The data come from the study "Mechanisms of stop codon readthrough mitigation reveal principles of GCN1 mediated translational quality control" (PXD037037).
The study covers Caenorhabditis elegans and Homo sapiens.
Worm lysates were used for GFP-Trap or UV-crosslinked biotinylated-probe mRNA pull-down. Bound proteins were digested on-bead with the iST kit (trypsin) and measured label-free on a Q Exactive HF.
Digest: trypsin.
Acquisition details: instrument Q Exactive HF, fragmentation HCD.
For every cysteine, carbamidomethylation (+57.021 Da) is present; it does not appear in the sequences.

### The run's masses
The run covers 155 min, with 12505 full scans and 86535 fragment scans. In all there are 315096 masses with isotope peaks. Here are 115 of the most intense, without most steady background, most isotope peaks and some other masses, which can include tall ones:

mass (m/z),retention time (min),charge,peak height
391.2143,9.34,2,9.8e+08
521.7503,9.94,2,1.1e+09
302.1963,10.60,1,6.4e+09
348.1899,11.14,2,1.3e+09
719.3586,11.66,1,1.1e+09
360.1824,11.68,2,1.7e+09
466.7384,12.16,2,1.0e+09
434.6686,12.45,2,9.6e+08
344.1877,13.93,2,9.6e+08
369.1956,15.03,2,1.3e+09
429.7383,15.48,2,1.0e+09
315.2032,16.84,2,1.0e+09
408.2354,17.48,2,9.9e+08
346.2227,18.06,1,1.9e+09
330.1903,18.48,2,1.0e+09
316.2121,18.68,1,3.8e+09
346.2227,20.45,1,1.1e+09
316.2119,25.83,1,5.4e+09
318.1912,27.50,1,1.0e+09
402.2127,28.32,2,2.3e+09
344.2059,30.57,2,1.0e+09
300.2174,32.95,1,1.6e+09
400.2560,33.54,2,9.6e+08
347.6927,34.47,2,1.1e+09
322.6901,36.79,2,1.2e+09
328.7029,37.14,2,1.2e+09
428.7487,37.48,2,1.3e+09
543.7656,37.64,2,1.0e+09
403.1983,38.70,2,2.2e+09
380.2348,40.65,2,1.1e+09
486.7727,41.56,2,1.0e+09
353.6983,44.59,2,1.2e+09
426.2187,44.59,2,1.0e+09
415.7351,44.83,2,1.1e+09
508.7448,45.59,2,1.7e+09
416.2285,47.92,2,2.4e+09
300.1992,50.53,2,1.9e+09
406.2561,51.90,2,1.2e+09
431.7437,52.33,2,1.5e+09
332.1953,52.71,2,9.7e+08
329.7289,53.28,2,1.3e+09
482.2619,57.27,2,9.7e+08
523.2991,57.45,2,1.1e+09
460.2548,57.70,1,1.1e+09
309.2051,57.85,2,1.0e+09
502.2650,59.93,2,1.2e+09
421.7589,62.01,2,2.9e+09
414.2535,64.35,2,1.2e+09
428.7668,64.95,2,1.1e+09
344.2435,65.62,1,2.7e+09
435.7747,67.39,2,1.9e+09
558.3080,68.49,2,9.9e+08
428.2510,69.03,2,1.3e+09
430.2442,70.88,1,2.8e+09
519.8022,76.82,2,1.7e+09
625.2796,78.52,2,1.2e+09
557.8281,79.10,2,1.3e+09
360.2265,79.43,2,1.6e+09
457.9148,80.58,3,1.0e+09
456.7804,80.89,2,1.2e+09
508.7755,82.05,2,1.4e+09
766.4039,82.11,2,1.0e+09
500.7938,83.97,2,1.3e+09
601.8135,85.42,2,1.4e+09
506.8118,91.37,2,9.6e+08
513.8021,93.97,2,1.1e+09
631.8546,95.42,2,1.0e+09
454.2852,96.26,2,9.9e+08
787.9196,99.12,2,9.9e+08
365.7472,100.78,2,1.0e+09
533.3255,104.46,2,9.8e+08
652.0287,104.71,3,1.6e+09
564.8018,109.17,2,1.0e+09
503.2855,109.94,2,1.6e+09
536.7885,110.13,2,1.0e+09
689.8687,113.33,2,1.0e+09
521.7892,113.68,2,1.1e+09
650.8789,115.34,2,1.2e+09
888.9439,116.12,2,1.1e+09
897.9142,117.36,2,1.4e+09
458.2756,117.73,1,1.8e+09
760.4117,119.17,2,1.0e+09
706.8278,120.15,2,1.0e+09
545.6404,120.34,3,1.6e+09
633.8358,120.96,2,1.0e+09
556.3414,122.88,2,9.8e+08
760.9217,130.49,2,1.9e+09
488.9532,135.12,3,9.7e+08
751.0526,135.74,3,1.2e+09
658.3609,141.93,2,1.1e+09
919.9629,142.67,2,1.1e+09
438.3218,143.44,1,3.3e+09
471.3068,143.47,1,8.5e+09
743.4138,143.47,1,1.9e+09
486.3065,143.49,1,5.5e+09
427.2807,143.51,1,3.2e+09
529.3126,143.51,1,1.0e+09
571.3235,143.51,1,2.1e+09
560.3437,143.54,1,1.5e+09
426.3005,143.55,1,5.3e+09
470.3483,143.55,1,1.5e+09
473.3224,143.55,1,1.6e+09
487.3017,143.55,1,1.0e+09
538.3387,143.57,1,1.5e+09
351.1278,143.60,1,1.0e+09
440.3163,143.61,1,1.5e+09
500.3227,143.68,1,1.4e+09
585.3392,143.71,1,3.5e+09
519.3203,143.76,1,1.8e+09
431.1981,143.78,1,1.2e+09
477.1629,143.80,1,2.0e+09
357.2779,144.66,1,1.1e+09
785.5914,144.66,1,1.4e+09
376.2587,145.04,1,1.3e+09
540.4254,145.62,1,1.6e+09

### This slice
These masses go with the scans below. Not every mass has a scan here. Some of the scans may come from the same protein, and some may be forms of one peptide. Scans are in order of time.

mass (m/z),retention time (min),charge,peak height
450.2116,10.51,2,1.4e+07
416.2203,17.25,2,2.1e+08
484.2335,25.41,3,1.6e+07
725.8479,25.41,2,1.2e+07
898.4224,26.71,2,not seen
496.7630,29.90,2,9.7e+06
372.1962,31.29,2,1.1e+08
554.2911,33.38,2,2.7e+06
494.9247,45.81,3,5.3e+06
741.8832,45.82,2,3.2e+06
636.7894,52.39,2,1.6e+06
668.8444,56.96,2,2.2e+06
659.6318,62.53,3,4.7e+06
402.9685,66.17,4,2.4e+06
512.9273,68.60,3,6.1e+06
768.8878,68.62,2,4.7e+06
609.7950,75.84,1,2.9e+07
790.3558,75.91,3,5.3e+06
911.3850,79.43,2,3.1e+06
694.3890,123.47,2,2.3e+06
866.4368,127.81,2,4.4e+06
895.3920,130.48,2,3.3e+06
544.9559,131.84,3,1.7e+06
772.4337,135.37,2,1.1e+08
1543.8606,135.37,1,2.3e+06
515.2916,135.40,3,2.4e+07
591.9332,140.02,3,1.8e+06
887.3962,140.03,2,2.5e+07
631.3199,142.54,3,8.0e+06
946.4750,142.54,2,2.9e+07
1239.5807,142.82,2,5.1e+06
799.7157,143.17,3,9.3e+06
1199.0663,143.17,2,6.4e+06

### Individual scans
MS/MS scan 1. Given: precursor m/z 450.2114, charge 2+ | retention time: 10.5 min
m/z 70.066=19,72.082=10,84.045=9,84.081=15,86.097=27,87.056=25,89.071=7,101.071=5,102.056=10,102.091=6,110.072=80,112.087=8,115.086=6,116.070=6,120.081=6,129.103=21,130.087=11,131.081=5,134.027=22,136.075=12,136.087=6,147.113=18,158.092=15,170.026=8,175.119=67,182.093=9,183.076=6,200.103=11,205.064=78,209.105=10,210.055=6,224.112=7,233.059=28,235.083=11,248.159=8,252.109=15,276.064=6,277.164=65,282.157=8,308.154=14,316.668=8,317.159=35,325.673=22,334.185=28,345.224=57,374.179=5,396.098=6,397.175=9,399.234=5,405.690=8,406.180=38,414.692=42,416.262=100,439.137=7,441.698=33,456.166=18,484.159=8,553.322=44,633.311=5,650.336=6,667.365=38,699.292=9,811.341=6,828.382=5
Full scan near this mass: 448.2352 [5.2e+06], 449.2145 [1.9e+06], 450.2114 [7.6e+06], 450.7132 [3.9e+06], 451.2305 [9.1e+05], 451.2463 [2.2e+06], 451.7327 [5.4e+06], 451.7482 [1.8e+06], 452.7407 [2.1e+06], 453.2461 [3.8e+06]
Explained peaks: none
Putative IDs: no reliable match

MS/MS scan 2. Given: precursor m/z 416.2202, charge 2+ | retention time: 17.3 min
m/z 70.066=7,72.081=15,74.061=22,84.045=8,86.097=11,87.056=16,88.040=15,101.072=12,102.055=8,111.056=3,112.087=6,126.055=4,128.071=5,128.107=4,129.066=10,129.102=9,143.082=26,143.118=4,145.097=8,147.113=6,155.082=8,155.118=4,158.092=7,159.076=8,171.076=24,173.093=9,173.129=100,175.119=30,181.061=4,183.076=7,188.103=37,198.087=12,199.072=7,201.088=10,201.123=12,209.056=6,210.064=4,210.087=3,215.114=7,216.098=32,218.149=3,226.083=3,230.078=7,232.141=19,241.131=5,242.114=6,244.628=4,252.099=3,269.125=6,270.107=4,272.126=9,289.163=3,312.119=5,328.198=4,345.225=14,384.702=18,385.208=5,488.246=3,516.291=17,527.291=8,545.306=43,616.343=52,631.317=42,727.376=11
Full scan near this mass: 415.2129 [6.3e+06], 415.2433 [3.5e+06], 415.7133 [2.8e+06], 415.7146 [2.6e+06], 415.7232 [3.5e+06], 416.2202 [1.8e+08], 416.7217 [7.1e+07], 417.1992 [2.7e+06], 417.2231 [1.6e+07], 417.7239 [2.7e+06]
Explained peaks: {"74.061": "imm. T", "84.045": "imm. E-H2O", "86.097": "imm. L/I", "87.056": "a1", "102.055": "imm. E", "112.087": "imm. R-NH3", "158.092": "y1-NH3", "175.119": "y1", "188.103": "a2", "198.087": "b2-H2O", "199.072": "b2-NH3", "215.114": "y2-NH3", "216.098": "b2", "232.141": "y2", "269.125": "b3-H2O", "270.107": "b3-NH3", "272.126": "internal AEA", "328.198": "y3-NH3", "345.225": "y3", "385.208": "internal AEAI", "527.291": "y5-H2O", "545.306": "y5", "616.343": "y6"}
Putative IDs: {"NTAEAIGR": "firm, 98%"}
From: Calcium-transporting ATPase (sca-1, G5EEK8)

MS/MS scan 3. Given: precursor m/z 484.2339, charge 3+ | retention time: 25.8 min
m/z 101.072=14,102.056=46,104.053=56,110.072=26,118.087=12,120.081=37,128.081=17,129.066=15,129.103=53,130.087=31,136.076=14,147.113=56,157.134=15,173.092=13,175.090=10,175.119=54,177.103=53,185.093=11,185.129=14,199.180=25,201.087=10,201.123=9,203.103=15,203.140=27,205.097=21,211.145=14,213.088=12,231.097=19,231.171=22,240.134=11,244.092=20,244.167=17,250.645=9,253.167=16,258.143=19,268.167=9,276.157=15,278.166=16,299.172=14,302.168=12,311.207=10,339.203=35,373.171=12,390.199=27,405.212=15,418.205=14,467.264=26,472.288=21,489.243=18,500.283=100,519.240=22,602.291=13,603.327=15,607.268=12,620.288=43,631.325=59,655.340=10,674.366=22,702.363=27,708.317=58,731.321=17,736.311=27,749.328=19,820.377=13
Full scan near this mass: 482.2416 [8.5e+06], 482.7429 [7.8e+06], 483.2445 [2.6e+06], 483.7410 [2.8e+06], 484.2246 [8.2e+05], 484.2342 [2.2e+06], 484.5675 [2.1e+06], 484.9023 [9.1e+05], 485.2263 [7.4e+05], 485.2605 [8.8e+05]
Explained peaks: {"102.056": "imm. E", "104.053": "imm. M", "129.103": "y1-H2O", "130.087": "y1-NH3", "147.113": "y1", "250.645": "b4++", "253.167": "b2-NH3", "258.143": "y2-H2O", "276.157": "y2", "373.171": "y3-NH3", "390.199": "y3", "472.288": "a4", "500.283": "b4", "519.240": "y4", "603.327": "a5", "620.288": "y5", "631.325": "b5", "674.366": "a6", "702.363": "b6", "731.321": "y6-H2O", "749.328": "y6", "820.377": "y7"}
Putative IDs: {"IRTEMAETENEK": "firm, 99%"}
From: Calcium-transporting ATPase (sca-1, G5EEK8)

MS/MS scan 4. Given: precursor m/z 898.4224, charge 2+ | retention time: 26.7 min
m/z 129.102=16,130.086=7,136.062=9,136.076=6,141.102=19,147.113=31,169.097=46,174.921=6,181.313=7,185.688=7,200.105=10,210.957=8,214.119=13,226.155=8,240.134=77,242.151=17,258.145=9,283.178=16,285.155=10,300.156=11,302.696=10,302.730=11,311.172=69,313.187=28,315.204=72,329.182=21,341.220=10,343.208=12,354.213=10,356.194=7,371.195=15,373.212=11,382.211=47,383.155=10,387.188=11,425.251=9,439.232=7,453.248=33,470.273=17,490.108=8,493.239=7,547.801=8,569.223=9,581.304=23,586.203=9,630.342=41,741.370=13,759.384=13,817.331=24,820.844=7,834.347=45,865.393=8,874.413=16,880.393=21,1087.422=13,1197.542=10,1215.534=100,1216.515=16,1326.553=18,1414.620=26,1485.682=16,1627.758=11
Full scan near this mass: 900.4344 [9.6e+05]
Explained peaks: {"129.102": "y1-H2O", "130.086": "y1-NH3", "141.102": "a2", "147.113": "y1", "169.097": "b2", "200.105": "internal AQ", "214.119": "internal AAA", "226.155": "internal PK", "240.134": "b3", "258.145": "y2-H2O", "283.178": "a4", "285.155": "internal AAAA", "311.172": "b4", "354.213": "a5", "382.211": "b5", "387.188": "y3-H2O", "425.251": "a6", "453.248": "b6", "581.304": "b7", "586.203": "internal PEDDE", "630.342": "y5", "741.370": "y6-H2O", "759.384": "y6", "874.413": "y7", "1197.542": "y10-H2O", "1215.534": "y10", "1326.553": "y11-NH3", "1414.620": "y12", "1485.682": "y13", "1627.758": "y15"}
Putative IDs: {"PAAAAAQPEDDEPKEEK": "firm, 99%"}
From: Probable elongation factor 1-gamma (eef-1G, P54412)

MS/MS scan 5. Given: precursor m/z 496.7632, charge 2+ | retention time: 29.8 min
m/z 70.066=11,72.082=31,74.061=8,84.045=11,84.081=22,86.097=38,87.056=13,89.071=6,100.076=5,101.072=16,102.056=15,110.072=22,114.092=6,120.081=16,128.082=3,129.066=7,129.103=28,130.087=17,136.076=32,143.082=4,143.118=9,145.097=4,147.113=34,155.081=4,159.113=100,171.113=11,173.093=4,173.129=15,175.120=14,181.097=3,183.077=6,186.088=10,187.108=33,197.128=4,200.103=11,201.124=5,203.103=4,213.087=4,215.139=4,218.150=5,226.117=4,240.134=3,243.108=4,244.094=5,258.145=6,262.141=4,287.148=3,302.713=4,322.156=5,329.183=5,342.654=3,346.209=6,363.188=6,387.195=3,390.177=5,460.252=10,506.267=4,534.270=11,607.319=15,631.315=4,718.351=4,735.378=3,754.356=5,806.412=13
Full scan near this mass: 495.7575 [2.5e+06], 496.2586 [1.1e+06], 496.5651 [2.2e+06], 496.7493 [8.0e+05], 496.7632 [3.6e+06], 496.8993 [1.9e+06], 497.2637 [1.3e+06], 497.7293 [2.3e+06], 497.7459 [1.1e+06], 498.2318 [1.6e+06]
Explained peaks: {"72.082": "imm. V", "84.045": "imm. Q-NH3", "84.081": "imm. K-NH3", "87.056": "imm. N", "101.072": "imm. Q", "120.081": "imm. F", "129.103": "y1-H2O", "130.087": "y1-NH3", "143.118": "internal VA-CO", "147.113": "y1", "159.113": "a2", "171.113": "internal VA", "187.108": "b2", "200.103": "internal AQ", "201.124": "y2-NH3", "218.150": "y2", "240.134": "b3-H2O", "243.108": "internal NQ", "258.145": "b3", "329.183": "y3-NH3", "346.209": "y3", "390.177": "internal QFN", "460.252": "y4", "607.319": "y5", "718.351": "y6-NH3", "735.378": "y6", "806.412": "y7"}
Putative IDs: {"SVAQFNQAK": "firm, 99%"}
From: Probable elongation factor 1-gamma (eef-1G, P54412)

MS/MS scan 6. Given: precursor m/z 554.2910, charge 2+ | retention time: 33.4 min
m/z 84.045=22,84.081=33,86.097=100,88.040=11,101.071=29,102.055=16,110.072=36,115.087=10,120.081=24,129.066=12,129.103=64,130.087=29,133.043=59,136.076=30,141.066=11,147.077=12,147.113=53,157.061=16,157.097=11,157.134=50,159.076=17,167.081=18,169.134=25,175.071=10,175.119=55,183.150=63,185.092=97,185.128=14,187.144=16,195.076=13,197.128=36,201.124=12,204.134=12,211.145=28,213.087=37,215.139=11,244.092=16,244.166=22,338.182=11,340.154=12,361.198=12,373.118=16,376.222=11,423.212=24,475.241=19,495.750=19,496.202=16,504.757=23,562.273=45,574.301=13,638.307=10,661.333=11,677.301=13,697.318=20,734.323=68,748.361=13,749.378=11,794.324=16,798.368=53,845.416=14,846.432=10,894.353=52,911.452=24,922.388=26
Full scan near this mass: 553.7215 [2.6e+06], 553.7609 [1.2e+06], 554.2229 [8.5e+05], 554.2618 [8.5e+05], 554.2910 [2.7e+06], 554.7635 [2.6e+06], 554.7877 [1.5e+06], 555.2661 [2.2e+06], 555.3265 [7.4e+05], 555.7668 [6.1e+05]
Explained peaks: {"84.045": "imm. Q-NH3", "84.081": "imm. K-NH3", "86.097": "imm. L/I", "101.071": "imm. Q", "129.103": "y1-H2O", "130.087": "y1-NH3", "147.113": "y1", "169.134": "a2", "197.128": "b2", "340.154": "y6-H2O++", "376.222": "y3", "495.750": "y9-H2O++", "504.757": "y9++", "697.318": "y6", "798.368": "y7", "911.452": "y8"}
Putative IDs: {"VPLTSAM[Dioxidation]TQK": "good, 90%"}
From: Calcium-transporting ATPase (sca-1, G5EEK8)

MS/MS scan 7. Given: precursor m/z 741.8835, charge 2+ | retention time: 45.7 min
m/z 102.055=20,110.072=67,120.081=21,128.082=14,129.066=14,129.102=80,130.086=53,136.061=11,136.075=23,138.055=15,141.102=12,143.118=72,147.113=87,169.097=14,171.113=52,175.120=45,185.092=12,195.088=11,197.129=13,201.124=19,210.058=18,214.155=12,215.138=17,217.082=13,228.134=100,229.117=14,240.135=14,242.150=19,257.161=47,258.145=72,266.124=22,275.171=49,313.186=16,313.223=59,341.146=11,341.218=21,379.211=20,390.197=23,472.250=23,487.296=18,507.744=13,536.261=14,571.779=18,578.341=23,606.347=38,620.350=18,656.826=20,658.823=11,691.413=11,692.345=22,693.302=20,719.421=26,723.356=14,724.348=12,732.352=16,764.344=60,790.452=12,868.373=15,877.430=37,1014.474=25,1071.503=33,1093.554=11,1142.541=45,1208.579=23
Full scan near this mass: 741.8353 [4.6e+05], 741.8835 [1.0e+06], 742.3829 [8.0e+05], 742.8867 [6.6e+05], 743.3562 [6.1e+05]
Explained peaks: {"110.072": "imm. H", "129.066": "internal AG", "129.102": "y1-H2O", "130.086": "y1-NH3", "143.118": "a2", "147.113": "y1", "171.113": "b2", "195.088": "internal GH", "217.082": "internal TD", "228.134": "b3", "242.150": "internal AGI", "257.161": "y2-H2O", "258.145": "y2-NH3", "266.124": "internal AGH", "275.171": "y2", "313.186": "internal AGIA", "313.223": "a4", "341.218": "b4", "379.211": "internal IAGH", "390.197": "y3", "507.744": "y9++", "536.261": "y10++", "571.779": "y11++", "656.826": "y13++", "692.345": "y14++", "693.302": "y6", "719.421": "b8", "764.344": "y7", "790.452": "b9", "877.430": "y8", "1014.474": "y9", "1071.503": "y10", "1093.554": "b12", "1142.541": "y11", "1208.579": "b13"}
Putative IDs: {"VAGIAGHIASTDDQK": "firm, 99%"}
From: Dehydrogenase/reductase SDR family member 4 (dhrs-4, G5EGA6)

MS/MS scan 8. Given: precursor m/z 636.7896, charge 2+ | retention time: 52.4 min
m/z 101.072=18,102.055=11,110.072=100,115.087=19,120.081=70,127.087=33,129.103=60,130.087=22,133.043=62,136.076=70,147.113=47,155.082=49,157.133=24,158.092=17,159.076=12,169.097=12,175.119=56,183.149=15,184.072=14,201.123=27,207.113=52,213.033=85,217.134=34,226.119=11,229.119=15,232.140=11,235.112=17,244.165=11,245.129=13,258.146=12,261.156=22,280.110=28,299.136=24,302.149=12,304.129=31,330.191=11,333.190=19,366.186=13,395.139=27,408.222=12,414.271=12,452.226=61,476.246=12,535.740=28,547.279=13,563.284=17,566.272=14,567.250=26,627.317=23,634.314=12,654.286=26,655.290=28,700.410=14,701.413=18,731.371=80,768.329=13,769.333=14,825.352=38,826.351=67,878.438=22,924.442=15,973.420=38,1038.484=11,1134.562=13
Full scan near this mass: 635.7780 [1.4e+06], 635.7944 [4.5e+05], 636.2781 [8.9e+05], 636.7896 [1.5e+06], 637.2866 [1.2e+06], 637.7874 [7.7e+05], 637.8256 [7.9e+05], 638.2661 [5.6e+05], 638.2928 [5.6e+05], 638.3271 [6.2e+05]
Explained peaks: {"120.081": "imm. F", "129.103": "y1-H2O", "130.087": "y1-NH3", "133.043": "imm. C(cam)", "136.076": "imm. Y", "147.113": "y1", "201.123": "y2-NH3", "207.113": "a2", "235.112": "b2", "258.146": "y3-NH3", "366.186": "y9++", "395.139": "b3", "476.246": "y6", "563.284": "y7", "634.314": "y8", "731.371": "y9", "878.438": "y10", "1038.484": "y11"}
Putative IDs: {"AYCFPASGGSGAK": "firm, 99%"}
From: Calcium-transporting ATPase (sca-1, G5EEK8)

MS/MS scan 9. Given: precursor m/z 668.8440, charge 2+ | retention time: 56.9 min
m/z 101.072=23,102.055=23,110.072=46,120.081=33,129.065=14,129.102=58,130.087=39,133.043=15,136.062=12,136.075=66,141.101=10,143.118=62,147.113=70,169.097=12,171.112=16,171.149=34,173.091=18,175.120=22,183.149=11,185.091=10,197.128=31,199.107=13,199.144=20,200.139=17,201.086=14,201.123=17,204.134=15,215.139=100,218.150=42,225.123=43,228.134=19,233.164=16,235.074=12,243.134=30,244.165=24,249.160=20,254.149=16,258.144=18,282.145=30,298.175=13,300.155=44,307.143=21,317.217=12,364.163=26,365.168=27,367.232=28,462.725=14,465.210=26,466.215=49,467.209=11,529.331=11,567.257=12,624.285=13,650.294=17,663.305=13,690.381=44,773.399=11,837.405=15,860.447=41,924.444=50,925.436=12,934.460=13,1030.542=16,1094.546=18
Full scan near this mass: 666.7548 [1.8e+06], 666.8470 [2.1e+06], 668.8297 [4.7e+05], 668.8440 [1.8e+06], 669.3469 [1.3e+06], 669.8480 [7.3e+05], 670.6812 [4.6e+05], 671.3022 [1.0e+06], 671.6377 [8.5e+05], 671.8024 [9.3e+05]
Explained peaks: {"102.055": "a1", "129.102": "y1-H2O", "130.087": "y1-NH3", "147.113": "y1", "200.139": "y2-H2O", "201.123": "y2-NH3", "215.139": "a2", "218.150": "y2", "225.123": "b2-H2O", "243.134": "b2", "258.144": "internal GIS", "282.145": "b3-H2O", "300.155": "b3", "317.217": "y3", "462.725": "y10++", "690.381": "y8", "837.405": "y9", "860.447": "y10-CH4SO", "924.444": "y10", "1094.546": "y12"}
Putative IDs: {"EIGISM[Oxidation]GSGTAVAK": "firm, 99%"}
From: Calcium-transporting ATPase (sca-1, G5EEK8)

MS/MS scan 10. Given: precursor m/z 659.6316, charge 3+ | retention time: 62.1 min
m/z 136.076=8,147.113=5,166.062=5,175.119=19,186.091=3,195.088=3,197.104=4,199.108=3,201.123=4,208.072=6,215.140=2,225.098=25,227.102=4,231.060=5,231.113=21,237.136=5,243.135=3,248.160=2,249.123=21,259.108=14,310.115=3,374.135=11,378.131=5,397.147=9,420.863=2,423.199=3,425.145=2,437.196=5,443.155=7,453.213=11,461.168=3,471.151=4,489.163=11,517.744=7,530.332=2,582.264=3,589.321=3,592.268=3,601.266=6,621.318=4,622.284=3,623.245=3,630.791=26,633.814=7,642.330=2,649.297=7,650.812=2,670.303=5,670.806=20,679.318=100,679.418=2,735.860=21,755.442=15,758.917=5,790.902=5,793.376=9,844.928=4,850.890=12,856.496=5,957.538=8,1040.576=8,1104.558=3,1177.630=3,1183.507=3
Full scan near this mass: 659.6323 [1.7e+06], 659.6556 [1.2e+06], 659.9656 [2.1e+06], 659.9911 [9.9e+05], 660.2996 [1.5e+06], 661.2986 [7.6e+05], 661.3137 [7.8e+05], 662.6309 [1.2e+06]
Explained peaks: {"175.119": "y1", "199.108": "internal PE-CO", "227.102": "internal PE", "231.060": "internal DD", "249.123": "a2", "259.108": "b2-H2O", "374.135": "b3-H2O", "378.131": "internal FDD", "489.163": "b4-H2O", "517.744": "y8++", "582.264": "y9++", "622.284": "y10-NH3++", "630.791": "y10++", "670.806": "y11-NH3++", "679.318": "y11++", "735.860": "y12++", "793.376": "y13++", "850.890": "y14++"}
Putative IDs: {"EFDDLPPEQQSEACRR": "firm, 99%"}
From: Calcium-transporting ATPase (sca-1, G5EEK8)

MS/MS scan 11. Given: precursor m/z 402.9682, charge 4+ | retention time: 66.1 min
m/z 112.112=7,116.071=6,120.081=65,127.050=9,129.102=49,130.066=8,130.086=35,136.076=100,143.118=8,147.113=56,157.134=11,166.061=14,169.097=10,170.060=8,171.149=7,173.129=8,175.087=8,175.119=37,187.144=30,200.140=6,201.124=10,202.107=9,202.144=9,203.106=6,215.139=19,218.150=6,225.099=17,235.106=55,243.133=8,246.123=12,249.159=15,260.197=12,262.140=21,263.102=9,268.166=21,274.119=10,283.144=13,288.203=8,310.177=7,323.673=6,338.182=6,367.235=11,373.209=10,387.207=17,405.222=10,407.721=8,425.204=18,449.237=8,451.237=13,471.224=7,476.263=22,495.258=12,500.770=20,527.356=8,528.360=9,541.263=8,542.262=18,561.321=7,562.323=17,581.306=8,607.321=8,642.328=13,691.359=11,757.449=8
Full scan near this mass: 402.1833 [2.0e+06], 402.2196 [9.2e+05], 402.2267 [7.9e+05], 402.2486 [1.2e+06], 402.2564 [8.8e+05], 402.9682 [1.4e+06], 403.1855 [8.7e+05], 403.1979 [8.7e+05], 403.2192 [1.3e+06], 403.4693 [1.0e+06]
Explained peaks: {"129.102": "y1-H2O", "130.086": "y1-NH3", "136.076": "imm. Y", "147.113": "y1", "169.097": "b2-H2O", "262.140": "y2", "338.182": "internal SHL", "387.207": "b7++", "425.204": "y3", "500.770": "b9++"}
Putative IDs: {"VSHLQAHLNLAYDK": "good, 90%"}
From: Lysosomal cobalamin transporter (CELE_Y87G2A.13, Q9U1P9)

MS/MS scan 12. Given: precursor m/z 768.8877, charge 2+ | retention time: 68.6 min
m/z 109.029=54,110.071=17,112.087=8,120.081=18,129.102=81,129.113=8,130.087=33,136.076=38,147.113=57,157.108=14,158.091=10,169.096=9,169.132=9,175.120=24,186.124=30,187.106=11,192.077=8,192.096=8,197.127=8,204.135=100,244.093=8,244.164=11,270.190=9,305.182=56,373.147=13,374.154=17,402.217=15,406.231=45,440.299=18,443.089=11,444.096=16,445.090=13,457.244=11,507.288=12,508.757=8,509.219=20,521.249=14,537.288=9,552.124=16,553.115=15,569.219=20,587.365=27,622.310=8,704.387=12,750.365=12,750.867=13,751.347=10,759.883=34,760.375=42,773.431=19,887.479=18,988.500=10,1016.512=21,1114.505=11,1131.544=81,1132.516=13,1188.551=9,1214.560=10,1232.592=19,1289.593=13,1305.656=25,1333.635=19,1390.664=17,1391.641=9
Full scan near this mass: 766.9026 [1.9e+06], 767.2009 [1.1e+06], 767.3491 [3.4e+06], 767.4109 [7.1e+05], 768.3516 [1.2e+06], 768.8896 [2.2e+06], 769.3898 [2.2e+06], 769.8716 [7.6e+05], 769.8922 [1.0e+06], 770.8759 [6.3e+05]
Explained peaks: {"112.087": "imm. R-NH3", "120.081": "imm. F", "129.102": "y1-H2O", "129.113": "a1", "130.087": "y1-NH3", "147.113": "y1", "186.124": "y2-H2O", "187.106": "y2-NH3", "204.135": "y2", "244.093": "internal EN", "270.190": "b2", "305.182": "y3", "406.231": "y4", "440.299": "b4", "508.757": "b9++", "521.249": "y5", "587.365": "b5", "759.883": "precursor-H2O++", "760.375": "precursor-NH3++", "773.431": "b7", "887.479": "b8", "1016.512": "b9", "1114.505": "b10-NH3", "1131.544": "b10", "1232.592": "b11", "1333.635": "b12", "1390.664": "b13"}
Putative IDs: {"RIGLFGENEDTTGK": "firm, 99%"}
From: Calcium-transporting ATPase (sca-1, G5EEK8)

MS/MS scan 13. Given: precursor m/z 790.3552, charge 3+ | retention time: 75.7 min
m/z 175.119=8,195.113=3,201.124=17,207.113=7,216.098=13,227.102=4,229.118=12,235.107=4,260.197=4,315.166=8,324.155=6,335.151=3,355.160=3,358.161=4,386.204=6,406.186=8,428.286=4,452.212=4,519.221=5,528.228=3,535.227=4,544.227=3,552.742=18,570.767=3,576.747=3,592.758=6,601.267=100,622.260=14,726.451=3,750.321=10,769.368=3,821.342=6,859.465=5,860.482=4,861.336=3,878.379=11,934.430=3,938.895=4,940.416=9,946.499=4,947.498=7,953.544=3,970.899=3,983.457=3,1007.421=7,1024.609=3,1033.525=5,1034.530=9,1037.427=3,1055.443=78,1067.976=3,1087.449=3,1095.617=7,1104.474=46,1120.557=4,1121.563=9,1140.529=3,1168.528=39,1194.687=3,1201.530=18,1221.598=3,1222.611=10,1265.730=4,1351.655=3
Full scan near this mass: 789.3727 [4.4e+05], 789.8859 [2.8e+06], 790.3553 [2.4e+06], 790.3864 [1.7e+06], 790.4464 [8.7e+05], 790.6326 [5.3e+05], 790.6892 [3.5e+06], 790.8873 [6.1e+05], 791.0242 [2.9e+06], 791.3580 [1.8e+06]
Explained peaks: {"175.119": "y1", "195.113": "internal PP", "207.113": "a2", "216.098": "internal QS", "227.102": "internal PE", "235.107": "b2", "324.155": "internal PPE", "335.151": "y2", "355.160": "internal PEQ", "406.186": "y3", "452.212": "internal PPEQ", "519.221": "b9-H2O++", "528.228": "b9++", "535.227": "y4", "544.227": "y9-NH3++", "552.742": "y9++", "592.758": "y10-NH3++", "601.267": "y10++", "622.260": "y5", "750.321": "y6", "878.379": "y7", "940.416": "b8", "1007.421": "y8", "1037.427": "b9-H2O", "1055.443": "b9", "1067.976": "y18++", "1087.449": "y9-NH3", "1104.474": "y9", "1140.529": "a10", "1168.528": "b10", "1201.530": "y10"}
Putative IDs: {"AYTGREFDDLPPEQQSEACR": "firm, 99%"}
From: Calcium-transporting ATPase (sca-1, G5EEK8)
Further peaks fit a co-eluting peptide: DLETSSSGNASLIER (2+, m/z 789.89): b2 229.118, b3 358.161, y8 859.465, y9 946.499, y10 1033.525, y11 1120.557

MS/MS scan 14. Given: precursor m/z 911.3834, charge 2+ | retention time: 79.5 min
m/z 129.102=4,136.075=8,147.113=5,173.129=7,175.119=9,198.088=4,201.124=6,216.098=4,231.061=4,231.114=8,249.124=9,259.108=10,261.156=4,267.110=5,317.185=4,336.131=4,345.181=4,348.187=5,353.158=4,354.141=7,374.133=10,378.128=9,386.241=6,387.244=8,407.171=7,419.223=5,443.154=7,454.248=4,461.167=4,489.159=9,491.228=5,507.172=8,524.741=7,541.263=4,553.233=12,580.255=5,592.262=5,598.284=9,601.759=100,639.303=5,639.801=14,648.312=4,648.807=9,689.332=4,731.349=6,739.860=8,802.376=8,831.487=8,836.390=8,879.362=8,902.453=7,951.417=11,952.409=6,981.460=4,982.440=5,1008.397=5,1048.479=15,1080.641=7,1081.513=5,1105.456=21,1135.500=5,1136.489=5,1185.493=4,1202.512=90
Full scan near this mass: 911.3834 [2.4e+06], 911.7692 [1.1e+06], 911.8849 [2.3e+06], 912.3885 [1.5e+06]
Explained peaks: {"175.119": "y1", "198.088": "internal QS-H2O", "216.098": "internal QS", "231.061": "internal DD", "249.124": "a2", "259.108": "b2-H2O", "374.133": "b3-H2O", "378.128": "internal FDD", "489.159": "b4-H2O", "507.172": "b4", "553.233": "y9++", "601.759": "y10++", "879.362": "y7", "1008.397": "y8", "1105.456": "y9", "1185.493": "y10-NH3", "1202.512": "y10"}
Putative IDs: {"EFDDLPPEQ[Deamidated]QSEACR": "tentative, 45%", "EFDDLPPEQQ[Deamidated]SEACR": "tentative, 45%", "none of these": "speculative, 10%"}
From: Calcium-transporting ATPase (sca-1, G5EEK8)

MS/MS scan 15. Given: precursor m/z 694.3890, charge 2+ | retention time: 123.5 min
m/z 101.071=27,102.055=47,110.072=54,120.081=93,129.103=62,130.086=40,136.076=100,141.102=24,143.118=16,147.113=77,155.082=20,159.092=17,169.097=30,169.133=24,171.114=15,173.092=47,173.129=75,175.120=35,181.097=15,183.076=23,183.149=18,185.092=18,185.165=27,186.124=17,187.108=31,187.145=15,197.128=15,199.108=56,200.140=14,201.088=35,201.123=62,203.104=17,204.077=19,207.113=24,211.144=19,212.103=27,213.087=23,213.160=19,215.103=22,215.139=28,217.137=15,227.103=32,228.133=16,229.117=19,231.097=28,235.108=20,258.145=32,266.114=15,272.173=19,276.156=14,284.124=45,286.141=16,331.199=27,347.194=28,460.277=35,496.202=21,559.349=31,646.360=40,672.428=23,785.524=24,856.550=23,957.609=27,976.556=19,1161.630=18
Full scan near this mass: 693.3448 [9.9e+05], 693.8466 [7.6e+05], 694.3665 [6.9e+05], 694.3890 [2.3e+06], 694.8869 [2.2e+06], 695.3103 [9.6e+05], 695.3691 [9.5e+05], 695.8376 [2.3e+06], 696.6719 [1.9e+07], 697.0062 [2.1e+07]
Explained peaks: {"102.055": "a1", "129.103": "y1-H2O", "130.086": "y1-NH3", "147.113": "y1", "173.092": "a2", "183.076": "b2-H2O", "201.088": "b2", "258.145": "y2-H2O", "276.156": "y2", "284.124": "b3-H2O", "347.194": "y3", "460.277": "y4", "559.349": "y5", "672.428": "y6", "785.524": "y7", "856.550": "y8", "957.609": "y9"}
Putative IDs: {"EATETALIVLAEK": "firm, 99%"}
From: Calcium-transporting ATPase (sca-1, G5EEK8)

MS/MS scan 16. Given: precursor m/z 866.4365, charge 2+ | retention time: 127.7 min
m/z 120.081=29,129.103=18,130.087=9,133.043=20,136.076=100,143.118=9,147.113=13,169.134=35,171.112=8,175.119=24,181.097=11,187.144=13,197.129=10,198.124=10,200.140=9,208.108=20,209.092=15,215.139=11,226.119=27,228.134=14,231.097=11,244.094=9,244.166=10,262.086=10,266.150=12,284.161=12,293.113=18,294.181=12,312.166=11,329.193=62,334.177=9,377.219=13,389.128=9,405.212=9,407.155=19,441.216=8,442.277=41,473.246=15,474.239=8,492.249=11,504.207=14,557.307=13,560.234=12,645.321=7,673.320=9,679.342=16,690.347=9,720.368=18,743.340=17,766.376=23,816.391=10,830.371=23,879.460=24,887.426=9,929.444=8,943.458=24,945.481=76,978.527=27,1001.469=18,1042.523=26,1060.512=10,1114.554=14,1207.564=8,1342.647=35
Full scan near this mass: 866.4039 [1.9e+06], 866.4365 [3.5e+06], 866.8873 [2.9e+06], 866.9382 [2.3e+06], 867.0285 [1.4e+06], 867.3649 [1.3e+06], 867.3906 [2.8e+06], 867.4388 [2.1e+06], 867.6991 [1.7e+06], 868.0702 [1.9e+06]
Explained peaks: {"120.081": "imm. F", "129.103": "y1-H2O", "130.087": "y1-NH3", "136.076": "imm. Y", "143.118": "a2", "147.113": "y1", "171.112": "b2", "294.181": "y2", "334.177": "b3", "377.219": "y3-CH4SO", "407.155": "internal YEN", "441.216": "y3", "560.234": "b5-NH3", "673.320": "b6-NH3", "679.342": "y7-CH4SO", "690.347": "b6", "743.340": "y7", "766.376": "y8-CH4SO", "830.371": "y8", "879.460": "y9-CH4SO", "943.458": "y9", "978.527": "y10-CH4SO", "1042.523": "y10"}
Putative IDs: {"GLYENIVLSGGSTM[Oxidation]FK": "firm, 99%"}
From: Actin-related protein 3 (arx-1, Q9N4I0)

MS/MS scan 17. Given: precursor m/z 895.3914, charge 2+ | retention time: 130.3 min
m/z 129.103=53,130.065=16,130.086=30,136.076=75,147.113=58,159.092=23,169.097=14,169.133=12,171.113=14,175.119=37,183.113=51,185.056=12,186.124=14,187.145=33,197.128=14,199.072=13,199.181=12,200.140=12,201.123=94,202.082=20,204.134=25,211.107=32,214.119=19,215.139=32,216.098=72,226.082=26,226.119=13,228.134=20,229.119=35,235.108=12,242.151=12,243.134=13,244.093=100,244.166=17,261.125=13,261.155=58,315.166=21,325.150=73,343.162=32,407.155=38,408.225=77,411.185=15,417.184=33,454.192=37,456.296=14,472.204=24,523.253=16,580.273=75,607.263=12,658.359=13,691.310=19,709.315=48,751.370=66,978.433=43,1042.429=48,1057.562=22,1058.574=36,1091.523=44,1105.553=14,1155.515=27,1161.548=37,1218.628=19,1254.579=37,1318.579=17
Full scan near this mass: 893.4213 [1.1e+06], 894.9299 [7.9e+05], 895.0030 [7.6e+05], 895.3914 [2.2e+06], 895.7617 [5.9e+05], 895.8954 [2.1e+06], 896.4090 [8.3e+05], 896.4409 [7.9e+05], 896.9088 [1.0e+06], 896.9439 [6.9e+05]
Explained peaks: {"129.103": "y1-H2O", "130.086": "y1-NH3", "136.076": "imm. Y", "147.113": "y1", "159.092": "imm. W", "186.124": "y2-H2O", "201.123": "a2", "204.134": "y2", "211.107": "b2-H2O", "214.119": "internal VN", "216.098": "internal NE-CO", "226.082": "internal NE-H2O", "229.119": "b2", "244.093": "internal NE", "261.125": "internal LM[Oxidation]", "261.155": "y3", "315.166": "a3", "325.150": "b3-H2O", "343.162": "b3", "407.155": "internal NEY", "408.225": "y4", "454.192": "b4-H2O", "472.204": "b4", "523.253": "y5", "580.273": "y6", "691.310": "y7-H2O", "709.315": "y7", "978.433": "y9-CH4SO", "1042.429": "y9", "1091.523": "y10-CH4SO", "1155.515": "y10", "1254.579": "y11-CH4SO", "1318.579": "y11"}
Putative IDs: {"EVNEYLM[Oxidation]WEGDFGGK": "firm, 99%"}
From: Probable elongation factor 1-gamma (eef-1G, P54412)

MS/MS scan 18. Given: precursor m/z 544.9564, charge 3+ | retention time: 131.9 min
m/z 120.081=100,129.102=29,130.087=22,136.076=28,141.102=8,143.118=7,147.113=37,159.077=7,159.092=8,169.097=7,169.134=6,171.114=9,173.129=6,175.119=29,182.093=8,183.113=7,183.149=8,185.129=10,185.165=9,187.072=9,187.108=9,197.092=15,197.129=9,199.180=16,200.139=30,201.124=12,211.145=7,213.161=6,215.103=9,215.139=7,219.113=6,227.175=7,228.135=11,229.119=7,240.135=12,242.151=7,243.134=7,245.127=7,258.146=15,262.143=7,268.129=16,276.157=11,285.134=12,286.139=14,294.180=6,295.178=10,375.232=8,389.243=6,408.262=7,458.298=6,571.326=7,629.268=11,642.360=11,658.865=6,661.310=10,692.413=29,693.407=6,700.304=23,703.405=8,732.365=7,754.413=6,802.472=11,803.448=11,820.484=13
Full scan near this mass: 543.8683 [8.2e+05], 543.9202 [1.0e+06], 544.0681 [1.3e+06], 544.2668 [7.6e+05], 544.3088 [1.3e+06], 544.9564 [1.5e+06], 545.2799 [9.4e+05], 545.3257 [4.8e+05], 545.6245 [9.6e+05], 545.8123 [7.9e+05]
Explained peaks: {"120.081": "imm. F", "175.119": "y1", "245.127": "y2-NH3", "285.134": "b2", "375.232": "y3", "629.268": "b6", "692.413": "y6", "700.304": "b7", "803.448": "y7-NH3"}
Putative IDs: {"HFSAGEALQFGLLSR": "firm, 99%"}
From: Delta(3,5)-Delta(2,4)-dienoyl-CoA isomerase, mitochondrial (CELE_F58A6.1, Q20959)

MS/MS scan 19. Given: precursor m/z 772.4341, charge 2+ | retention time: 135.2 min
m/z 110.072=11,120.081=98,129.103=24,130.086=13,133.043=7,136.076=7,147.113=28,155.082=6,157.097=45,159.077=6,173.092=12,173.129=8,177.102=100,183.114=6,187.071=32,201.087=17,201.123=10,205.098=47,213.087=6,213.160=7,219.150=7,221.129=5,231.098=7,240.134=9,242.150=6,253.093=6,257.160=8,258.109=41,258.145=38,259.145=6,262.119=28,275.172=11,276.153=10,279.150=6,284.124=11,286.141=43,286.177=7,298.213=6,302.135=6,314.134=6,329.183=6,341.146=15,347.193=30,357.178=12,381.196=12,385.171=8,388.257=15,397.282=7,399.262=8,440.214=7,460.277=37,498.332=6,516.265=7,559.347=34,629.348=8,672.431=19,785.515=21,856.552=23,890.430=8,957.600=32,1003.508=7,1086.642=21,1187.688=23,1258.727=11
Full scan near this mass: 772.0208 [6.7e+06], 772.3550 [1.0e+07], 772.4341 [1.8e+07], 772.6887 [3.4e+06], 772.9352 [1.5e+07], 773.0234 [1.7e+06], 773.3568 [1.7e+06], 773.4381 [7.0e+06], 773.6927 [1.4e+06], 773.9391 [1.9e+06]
Against scan 15, this peptide measures about 156.09 Da heavier. The peaks in common include that scan's y2, y3, y4, y5, y6, y7, y8 and y9. Shifted by that mass: that scan's b2 to 357.178 (b4 here).
Explained peaks: {"129.103": "a2", "130.086": "y1-NH3", "147.113": "y1", "155.082": "internal AT-H2O", "157.097": "b2", "159.077": "internal GE-CO", "173.092": "internal AT", "187.071": "internal GE", "201.087": "internal EA", "213.087": "internal TE-H2O", "213.160": "internal IV", "231.098": "internal TE", "258.109": "internal GEA", "258.145": "a3", "276.153": "y2", "284.124": "internal EAT-H2O", "286.141": "b3", "286.177": "internal TAL", "298.213": "internal ALI", "302.135": "internal EAT", "329.183": "y3-H2O", "347.193": "y3", "357.178": "b4", "397.282": "internal ALIV", "399.262": "internal TALI", "440.214": "b5-H2O", "460.277": "y4", "559.347": "y5", "672.431": "y6", "785.515": "y7", "856.552": "y8", "957.600": "y9", "1086.642": "y10", "1187.688": "y11", "1258.727": "y12"}
Putative IDs: {"VGEATETALIVLAEK": "firm, 99%"}
From: Calcium-transporting ATPase (sca-1, G5EEK8)

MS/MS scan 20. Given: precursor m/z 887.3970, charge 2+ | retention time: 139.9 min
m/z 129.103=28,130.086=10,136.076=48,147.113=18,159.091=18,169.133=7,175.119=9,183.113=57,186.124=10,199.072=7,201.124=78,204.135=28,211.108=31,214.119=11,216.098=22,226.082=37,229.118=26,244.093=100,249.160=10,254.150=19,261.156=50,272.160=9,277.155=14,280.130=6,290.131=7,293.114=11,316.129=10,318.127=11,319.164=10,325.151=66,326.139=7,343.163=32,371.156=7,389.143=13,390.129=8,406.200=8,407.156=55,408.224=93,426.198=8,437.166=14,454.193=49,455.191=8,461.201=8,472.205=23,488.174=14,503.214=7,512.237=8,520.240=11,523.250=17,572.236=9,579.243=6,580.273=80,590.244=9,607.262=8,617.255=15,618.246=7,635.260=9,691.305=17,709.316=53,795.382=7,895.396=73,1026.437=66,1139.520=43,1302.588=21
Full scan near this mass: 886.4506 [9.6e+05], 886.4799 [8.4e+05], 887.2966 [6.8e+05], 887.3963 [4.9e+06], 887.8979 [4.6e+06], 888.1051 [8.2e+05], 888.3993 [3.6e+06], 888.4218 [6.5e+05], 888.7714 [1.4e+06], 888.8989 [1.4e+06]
Against scan 17, the neutral mass is about 15.99 Da lighter. Shared peaks include that scan's b4, y1, y2, y3, y4, y5, y6 and y7. Moved by the same mass: that scan's y9 to 1026.437, y10 to 1139.520, y11 to 1302.588.
Explained peaks: {"129.103": "y1-H2O", "130.086": "y1-NH3", "136.076": "imm. Y", "147.113": "y1", "159.091": "imm. W", "186.124": "y2-H2O", "201.124": "a2", "204.135": "y2", "211.108": "b2-H2O", "214.119": "internal VN", "216.098": "internal NE-CO", "226.082": "internal NE-H2O", "229.118": "b2", "244.093": "internal NE", "249.160": "internal YL-CO", "261.156": "y3", "277.155": "internal YL", "290.131": "internal MW-CO", "293.114": "internal EY", "316.129": "internal WE", "318.127": "internal MW", "325.151": "b3-H2O", "326.139": "b3-NH3", "343.163": "b3", "389.143": "internal NEY-H2O", "406.200": "internal EYL", "407.156": "internal NEY", "408.224": "y4", "454.193": "b4-H2O", "472.205": "b4", "520.240": "internal NEYL", "523.250": "y5", "580.273": "y6", "617.255": "b5-H2O", "618.246": "b5-NH3", "691.305": "y7-H2O", "709.316": "y7", "895.396": "y8", "1026.437": "y9", "1139.520": "y10", "1302.588": "y11"}
Putative IDs: {"EVNEYLMWEGDFGGK": "firm, 99%"}
From: Probable elongation factor 1-gamma (eef-1G, P54412)

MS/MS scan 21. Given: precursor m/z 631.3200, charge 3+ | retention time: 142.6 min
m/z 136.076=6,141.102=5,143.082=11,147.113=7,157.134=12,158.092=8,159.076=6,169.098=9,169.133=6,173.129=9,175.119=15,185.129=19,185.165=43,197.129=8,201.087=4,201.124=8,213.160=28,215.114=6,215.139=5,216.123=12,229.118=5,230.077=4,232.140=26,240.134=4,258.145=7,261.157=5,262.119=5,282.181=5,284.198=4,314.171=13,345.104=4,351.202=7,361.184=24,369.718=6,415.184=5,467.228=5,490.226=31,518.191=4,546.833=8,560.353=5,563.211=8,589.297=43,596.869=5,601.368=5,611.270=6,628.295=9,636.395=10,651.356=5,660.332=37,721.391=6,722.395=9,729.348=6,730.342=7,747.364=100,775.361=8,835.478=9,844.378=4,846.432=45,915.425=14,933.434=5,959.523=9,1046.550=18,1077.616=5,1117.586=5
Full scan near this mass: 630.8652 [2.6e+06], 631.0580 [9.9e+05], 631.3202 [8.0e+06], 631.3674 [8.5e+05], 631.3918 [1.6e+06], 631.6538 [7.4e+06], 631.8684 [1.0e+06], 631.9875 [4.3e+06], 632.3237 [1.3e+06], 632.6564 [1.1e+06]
Explained peaks: {"157.134": "internal LA-CO", "158.092": "y1-NH3", "159.076": "internal AS", "173.129": "internal SI-CO", "175.119": "y1", "185.129": "internal LA", "185.165": "a2", "201.124": "internal SI", "213.160": "b2", "215.114": "y2-NH3", "229.118": "internal VE", "230.077": "internal DN", "232.140": "y2", "240.134": "internal VSA-H2O", "258.145": "internal VSA", "262.119": "internal NF", "284.198": "b3", "345.104": "internal DDN", "361.184": "y3", "415.184": "internal LADD", "490.226": "y4", "589.297": "y5", "611.270": "b6-NH3", "628.295": "b6", "660.332": "y6", "729.348": "y7-H2O", "730.342": "y7-NH3", "747.364": "y7", "775.361": "b7", "846.432": "y8", "915.425": "b9-H2O", "933.434": "b9", "959.523": "y9", "1046.550": "y10", "1117.586": "y11"}
Putative IDs: {"VLADDNFASIVSAVEEGR": "firm, 99%"}
From: Calcium-transporting ATPase (sca-1, G5EEK8)

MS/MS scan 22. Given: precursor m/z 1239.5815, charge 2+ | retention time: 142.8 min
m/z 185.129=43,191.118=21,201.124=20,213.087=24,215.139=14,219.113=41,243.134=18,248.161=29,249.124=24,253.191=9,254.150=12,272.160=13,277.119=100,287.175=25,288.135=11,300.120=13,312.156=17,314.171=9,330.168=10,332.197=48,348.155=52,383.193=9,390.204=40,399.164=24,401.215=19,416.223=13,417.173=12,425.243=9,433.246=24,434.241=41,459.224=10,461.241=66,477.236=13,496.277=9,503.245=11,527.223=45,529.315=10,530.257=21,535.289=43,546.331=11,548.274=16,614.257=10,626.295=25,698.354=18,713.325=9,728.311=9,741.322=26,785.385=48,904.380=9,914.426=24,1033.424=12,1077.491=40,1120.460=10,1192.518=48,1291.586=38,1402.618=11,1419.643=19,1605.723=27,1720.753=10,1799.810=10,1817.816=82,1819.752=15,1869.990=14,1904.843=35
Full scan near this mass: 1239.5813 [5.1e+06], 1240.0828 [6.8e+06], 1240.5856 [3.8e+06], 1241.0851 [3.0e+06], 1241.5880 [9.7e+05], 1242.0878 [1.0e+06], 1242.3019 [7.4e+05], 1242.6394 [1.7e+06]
Explained peaks: {"185.129": "b2", "191.118": "internal AF-CO", "201.124": "internal LS", "213.087": "internal PD", "215.139": "internal EL-CO", "219.113": "internal AF", "243.134": "internal EL", "248.161": "y2", "249.124": "internal FE-CO", "277.119": "internal FE", "288.135": "internal TW", "300.120": "internal SPD", "312.156": "internal ELS-H2O", "330.168": "internal ELS", "332.197": "b3", "348.155": "internal AFE", "390.204": "internal FEL", "399.164": "internal PDW", "433.246": "a4", "434.241": "y3", "461.241": "b4", "477.236": "internal FELS", "527.223": "internal PDWQ", "535.289": "y4", "626.295": "internal PDWQV", "698.354": "y5", "741.322": "internal PDWQVD", "785.385": "y6", "914.426": "y7", "1077.491": "y8", "1192.518": "y9", "1291.586": "y10", "1402.618": "y11-NH3", "1419.643": "y11", "1605.723": "y12", "1720.753": "y13", "1799.810": "y14-H2O", "1817.816": "y14", "1904.843": "y15"}
Putative IDs: {"LAFELSPDWQVDYESYTWTK": "firm, 99%"}
From: Probable elongation factor 1-gamma (eef-1G, P54412)

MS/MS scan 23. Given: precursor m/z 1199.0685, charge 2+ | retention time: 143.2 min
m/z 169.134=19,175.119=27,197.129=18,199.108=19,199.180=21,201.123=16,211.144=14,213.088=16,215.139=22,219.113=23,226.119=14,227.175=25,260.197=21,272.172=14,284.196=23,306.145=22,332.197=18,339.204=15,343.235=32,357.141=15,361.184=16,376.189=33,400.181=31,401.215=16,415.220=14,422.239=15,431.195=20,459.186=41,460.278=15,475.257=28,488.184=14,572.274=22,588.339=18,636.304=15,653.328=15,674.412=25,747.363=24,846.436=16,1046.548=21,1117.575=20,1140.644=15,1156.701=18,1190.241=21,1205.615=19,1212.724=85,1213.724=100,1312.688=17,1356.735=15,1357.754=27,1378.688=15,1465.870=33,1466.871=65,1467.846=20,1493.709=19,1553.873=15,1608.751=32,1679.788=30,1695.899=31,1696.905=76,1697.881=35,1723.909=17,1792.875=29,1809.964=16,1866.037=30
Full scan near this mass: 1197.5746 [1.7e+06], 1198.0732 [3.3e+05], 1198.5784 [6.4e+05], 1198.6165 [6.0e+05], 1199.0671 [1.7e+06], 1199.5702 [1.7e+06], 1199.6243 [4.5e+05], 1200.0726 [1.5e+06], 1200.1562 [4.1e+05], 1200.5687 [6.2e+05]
Against scan 21, the neutral mass is about 505.18 Da heavier. Shared peaks include that scan's y1, y3, y7, y8, y10 and y11.
Explained peaks: {"175.119": "y1", "357.141": "b4-H2O", "361.184": "y3", "488.184": "b5-H2O", "572.274": "y5-NH3", "747.363": "y7", "846.436": "y8", "1046.548": "y10", "1117.575": "y11", "1378.688": "y13", "1493.709": "y14", "1608.751": "y15", "1679.788": "y16", "1792.875": "y17"}
Putative IDs: {"SASEMVLADDNFASIVSAVEEGR": "firm, 99%"}
From: Calcium-transporting ATPase (sca-1, G5EEK8)

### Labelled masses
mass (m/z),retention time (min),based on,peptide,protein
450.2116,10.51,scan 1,unlabelled,-
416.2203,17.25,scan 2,NTAEAIGR,sca-1
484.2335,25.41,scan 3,IRTEMAETENEK,sca-1
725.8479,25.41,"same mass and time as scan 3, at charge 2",IRTEMAETENEK,sca-1
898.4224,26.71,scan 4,PAAAAAQPEDDEPKEEK,eef-1G
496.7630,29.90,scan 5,SVAQFNQAK,eef-1G
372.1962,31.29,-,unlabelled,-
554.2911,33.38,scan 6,VPLTSAM[Dioxidation]TQK,sca-1
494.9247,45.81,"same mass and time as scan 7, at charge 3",VAGIAGHIASTDDQK,dhrs-4
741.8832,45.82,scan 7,VAGIAGHIASTDDQK,dhrs-4
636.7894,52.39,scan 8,AYCFPASGGSGAK,sca-1
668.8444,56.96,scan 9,EIGISM[Oxidation]GSGTAVAK,sca-1
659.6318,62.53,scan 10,EFDDLPPEQQSEACRR,sca-1
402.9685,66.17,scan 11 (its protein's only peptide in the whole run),VSHLQAHLNLAYDK,Lysosomal cobalamin transporter (Q9U1P9) (rests on one peptide)
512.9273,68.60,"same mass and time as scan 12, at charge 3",RIGLFGENEDTTGK,sca-1
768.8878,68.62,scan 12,RIGLFGENEDTTGK,sca-1
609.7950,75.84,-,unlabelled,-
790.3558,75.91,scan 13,AYTGREFDDLPPEQQSEACR,sca-1
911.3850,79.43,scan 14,EFDDLPPEQ[Deamidated]QSEACR (site uncertain),sca-1
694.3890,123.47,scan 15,EATETALIVLAEK,sca-1
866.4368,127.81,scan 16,GLYENIVLSGGSTM[Oxidation]FK,arx-1
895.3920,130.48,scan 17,EVNEYLM[Oxidation]WEGDFGGK,eef-1G
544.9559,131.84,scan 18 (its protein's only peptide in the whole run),HFSAGEALQFGLLSR,"Delta(3,5)-Delta(2,4)-dienoyl-CoA isomerase, mitochondrial (Q20959) (rests on one peptide)"
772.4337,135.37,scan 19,VGEATETALIVLAEK,sca-1
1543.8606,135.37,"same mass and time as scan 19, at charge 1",VGEATETALIVLAEK,sca-1
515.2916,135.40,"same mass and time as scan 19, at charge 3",VGEATETALIVLAEK,sca-1
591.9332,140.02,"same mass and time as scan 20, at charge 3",EVNEYLMWEGDFGGK,eef-1G
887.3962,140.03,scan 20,EVNEYLMWEGDFGGK,eef-1G
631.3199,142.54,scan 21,VLADDNFASIVSAVEEGR,sca-1
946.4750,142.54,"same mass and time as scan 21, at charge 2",VLADDNFASIVSAVEEGR,sca-1
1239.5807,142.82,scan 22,LAFELSPDWQVDYESYTWTK,eef-1G
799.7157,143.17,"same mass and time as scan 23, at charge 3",SASEMVLADDNFASIVSAVEEGR,sca-1
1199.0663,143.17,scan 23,SASEMVLADDNFASIVSAVEEGR,sca-1

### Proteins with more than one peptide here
- Scans 2, 3, 6, 8, 9, 10, 12, 13, 14, 15, 19, 21 and 23: 13 peptides of Calcium-transporting ATPase (sca-1, G5EEK8). These scans cover residues 237-248, 441-455, 500-512, 536-545, 631-673 and 716-752 of its 1059 residues.
- Scans 4, 5, 17, 20 and 22: 4 peptides of Probable elongation factor 1-gamma (eef-1G, P54412). These scans cover residues 190-198, 222-238, 345-364 and 375-389 of its 398 residues.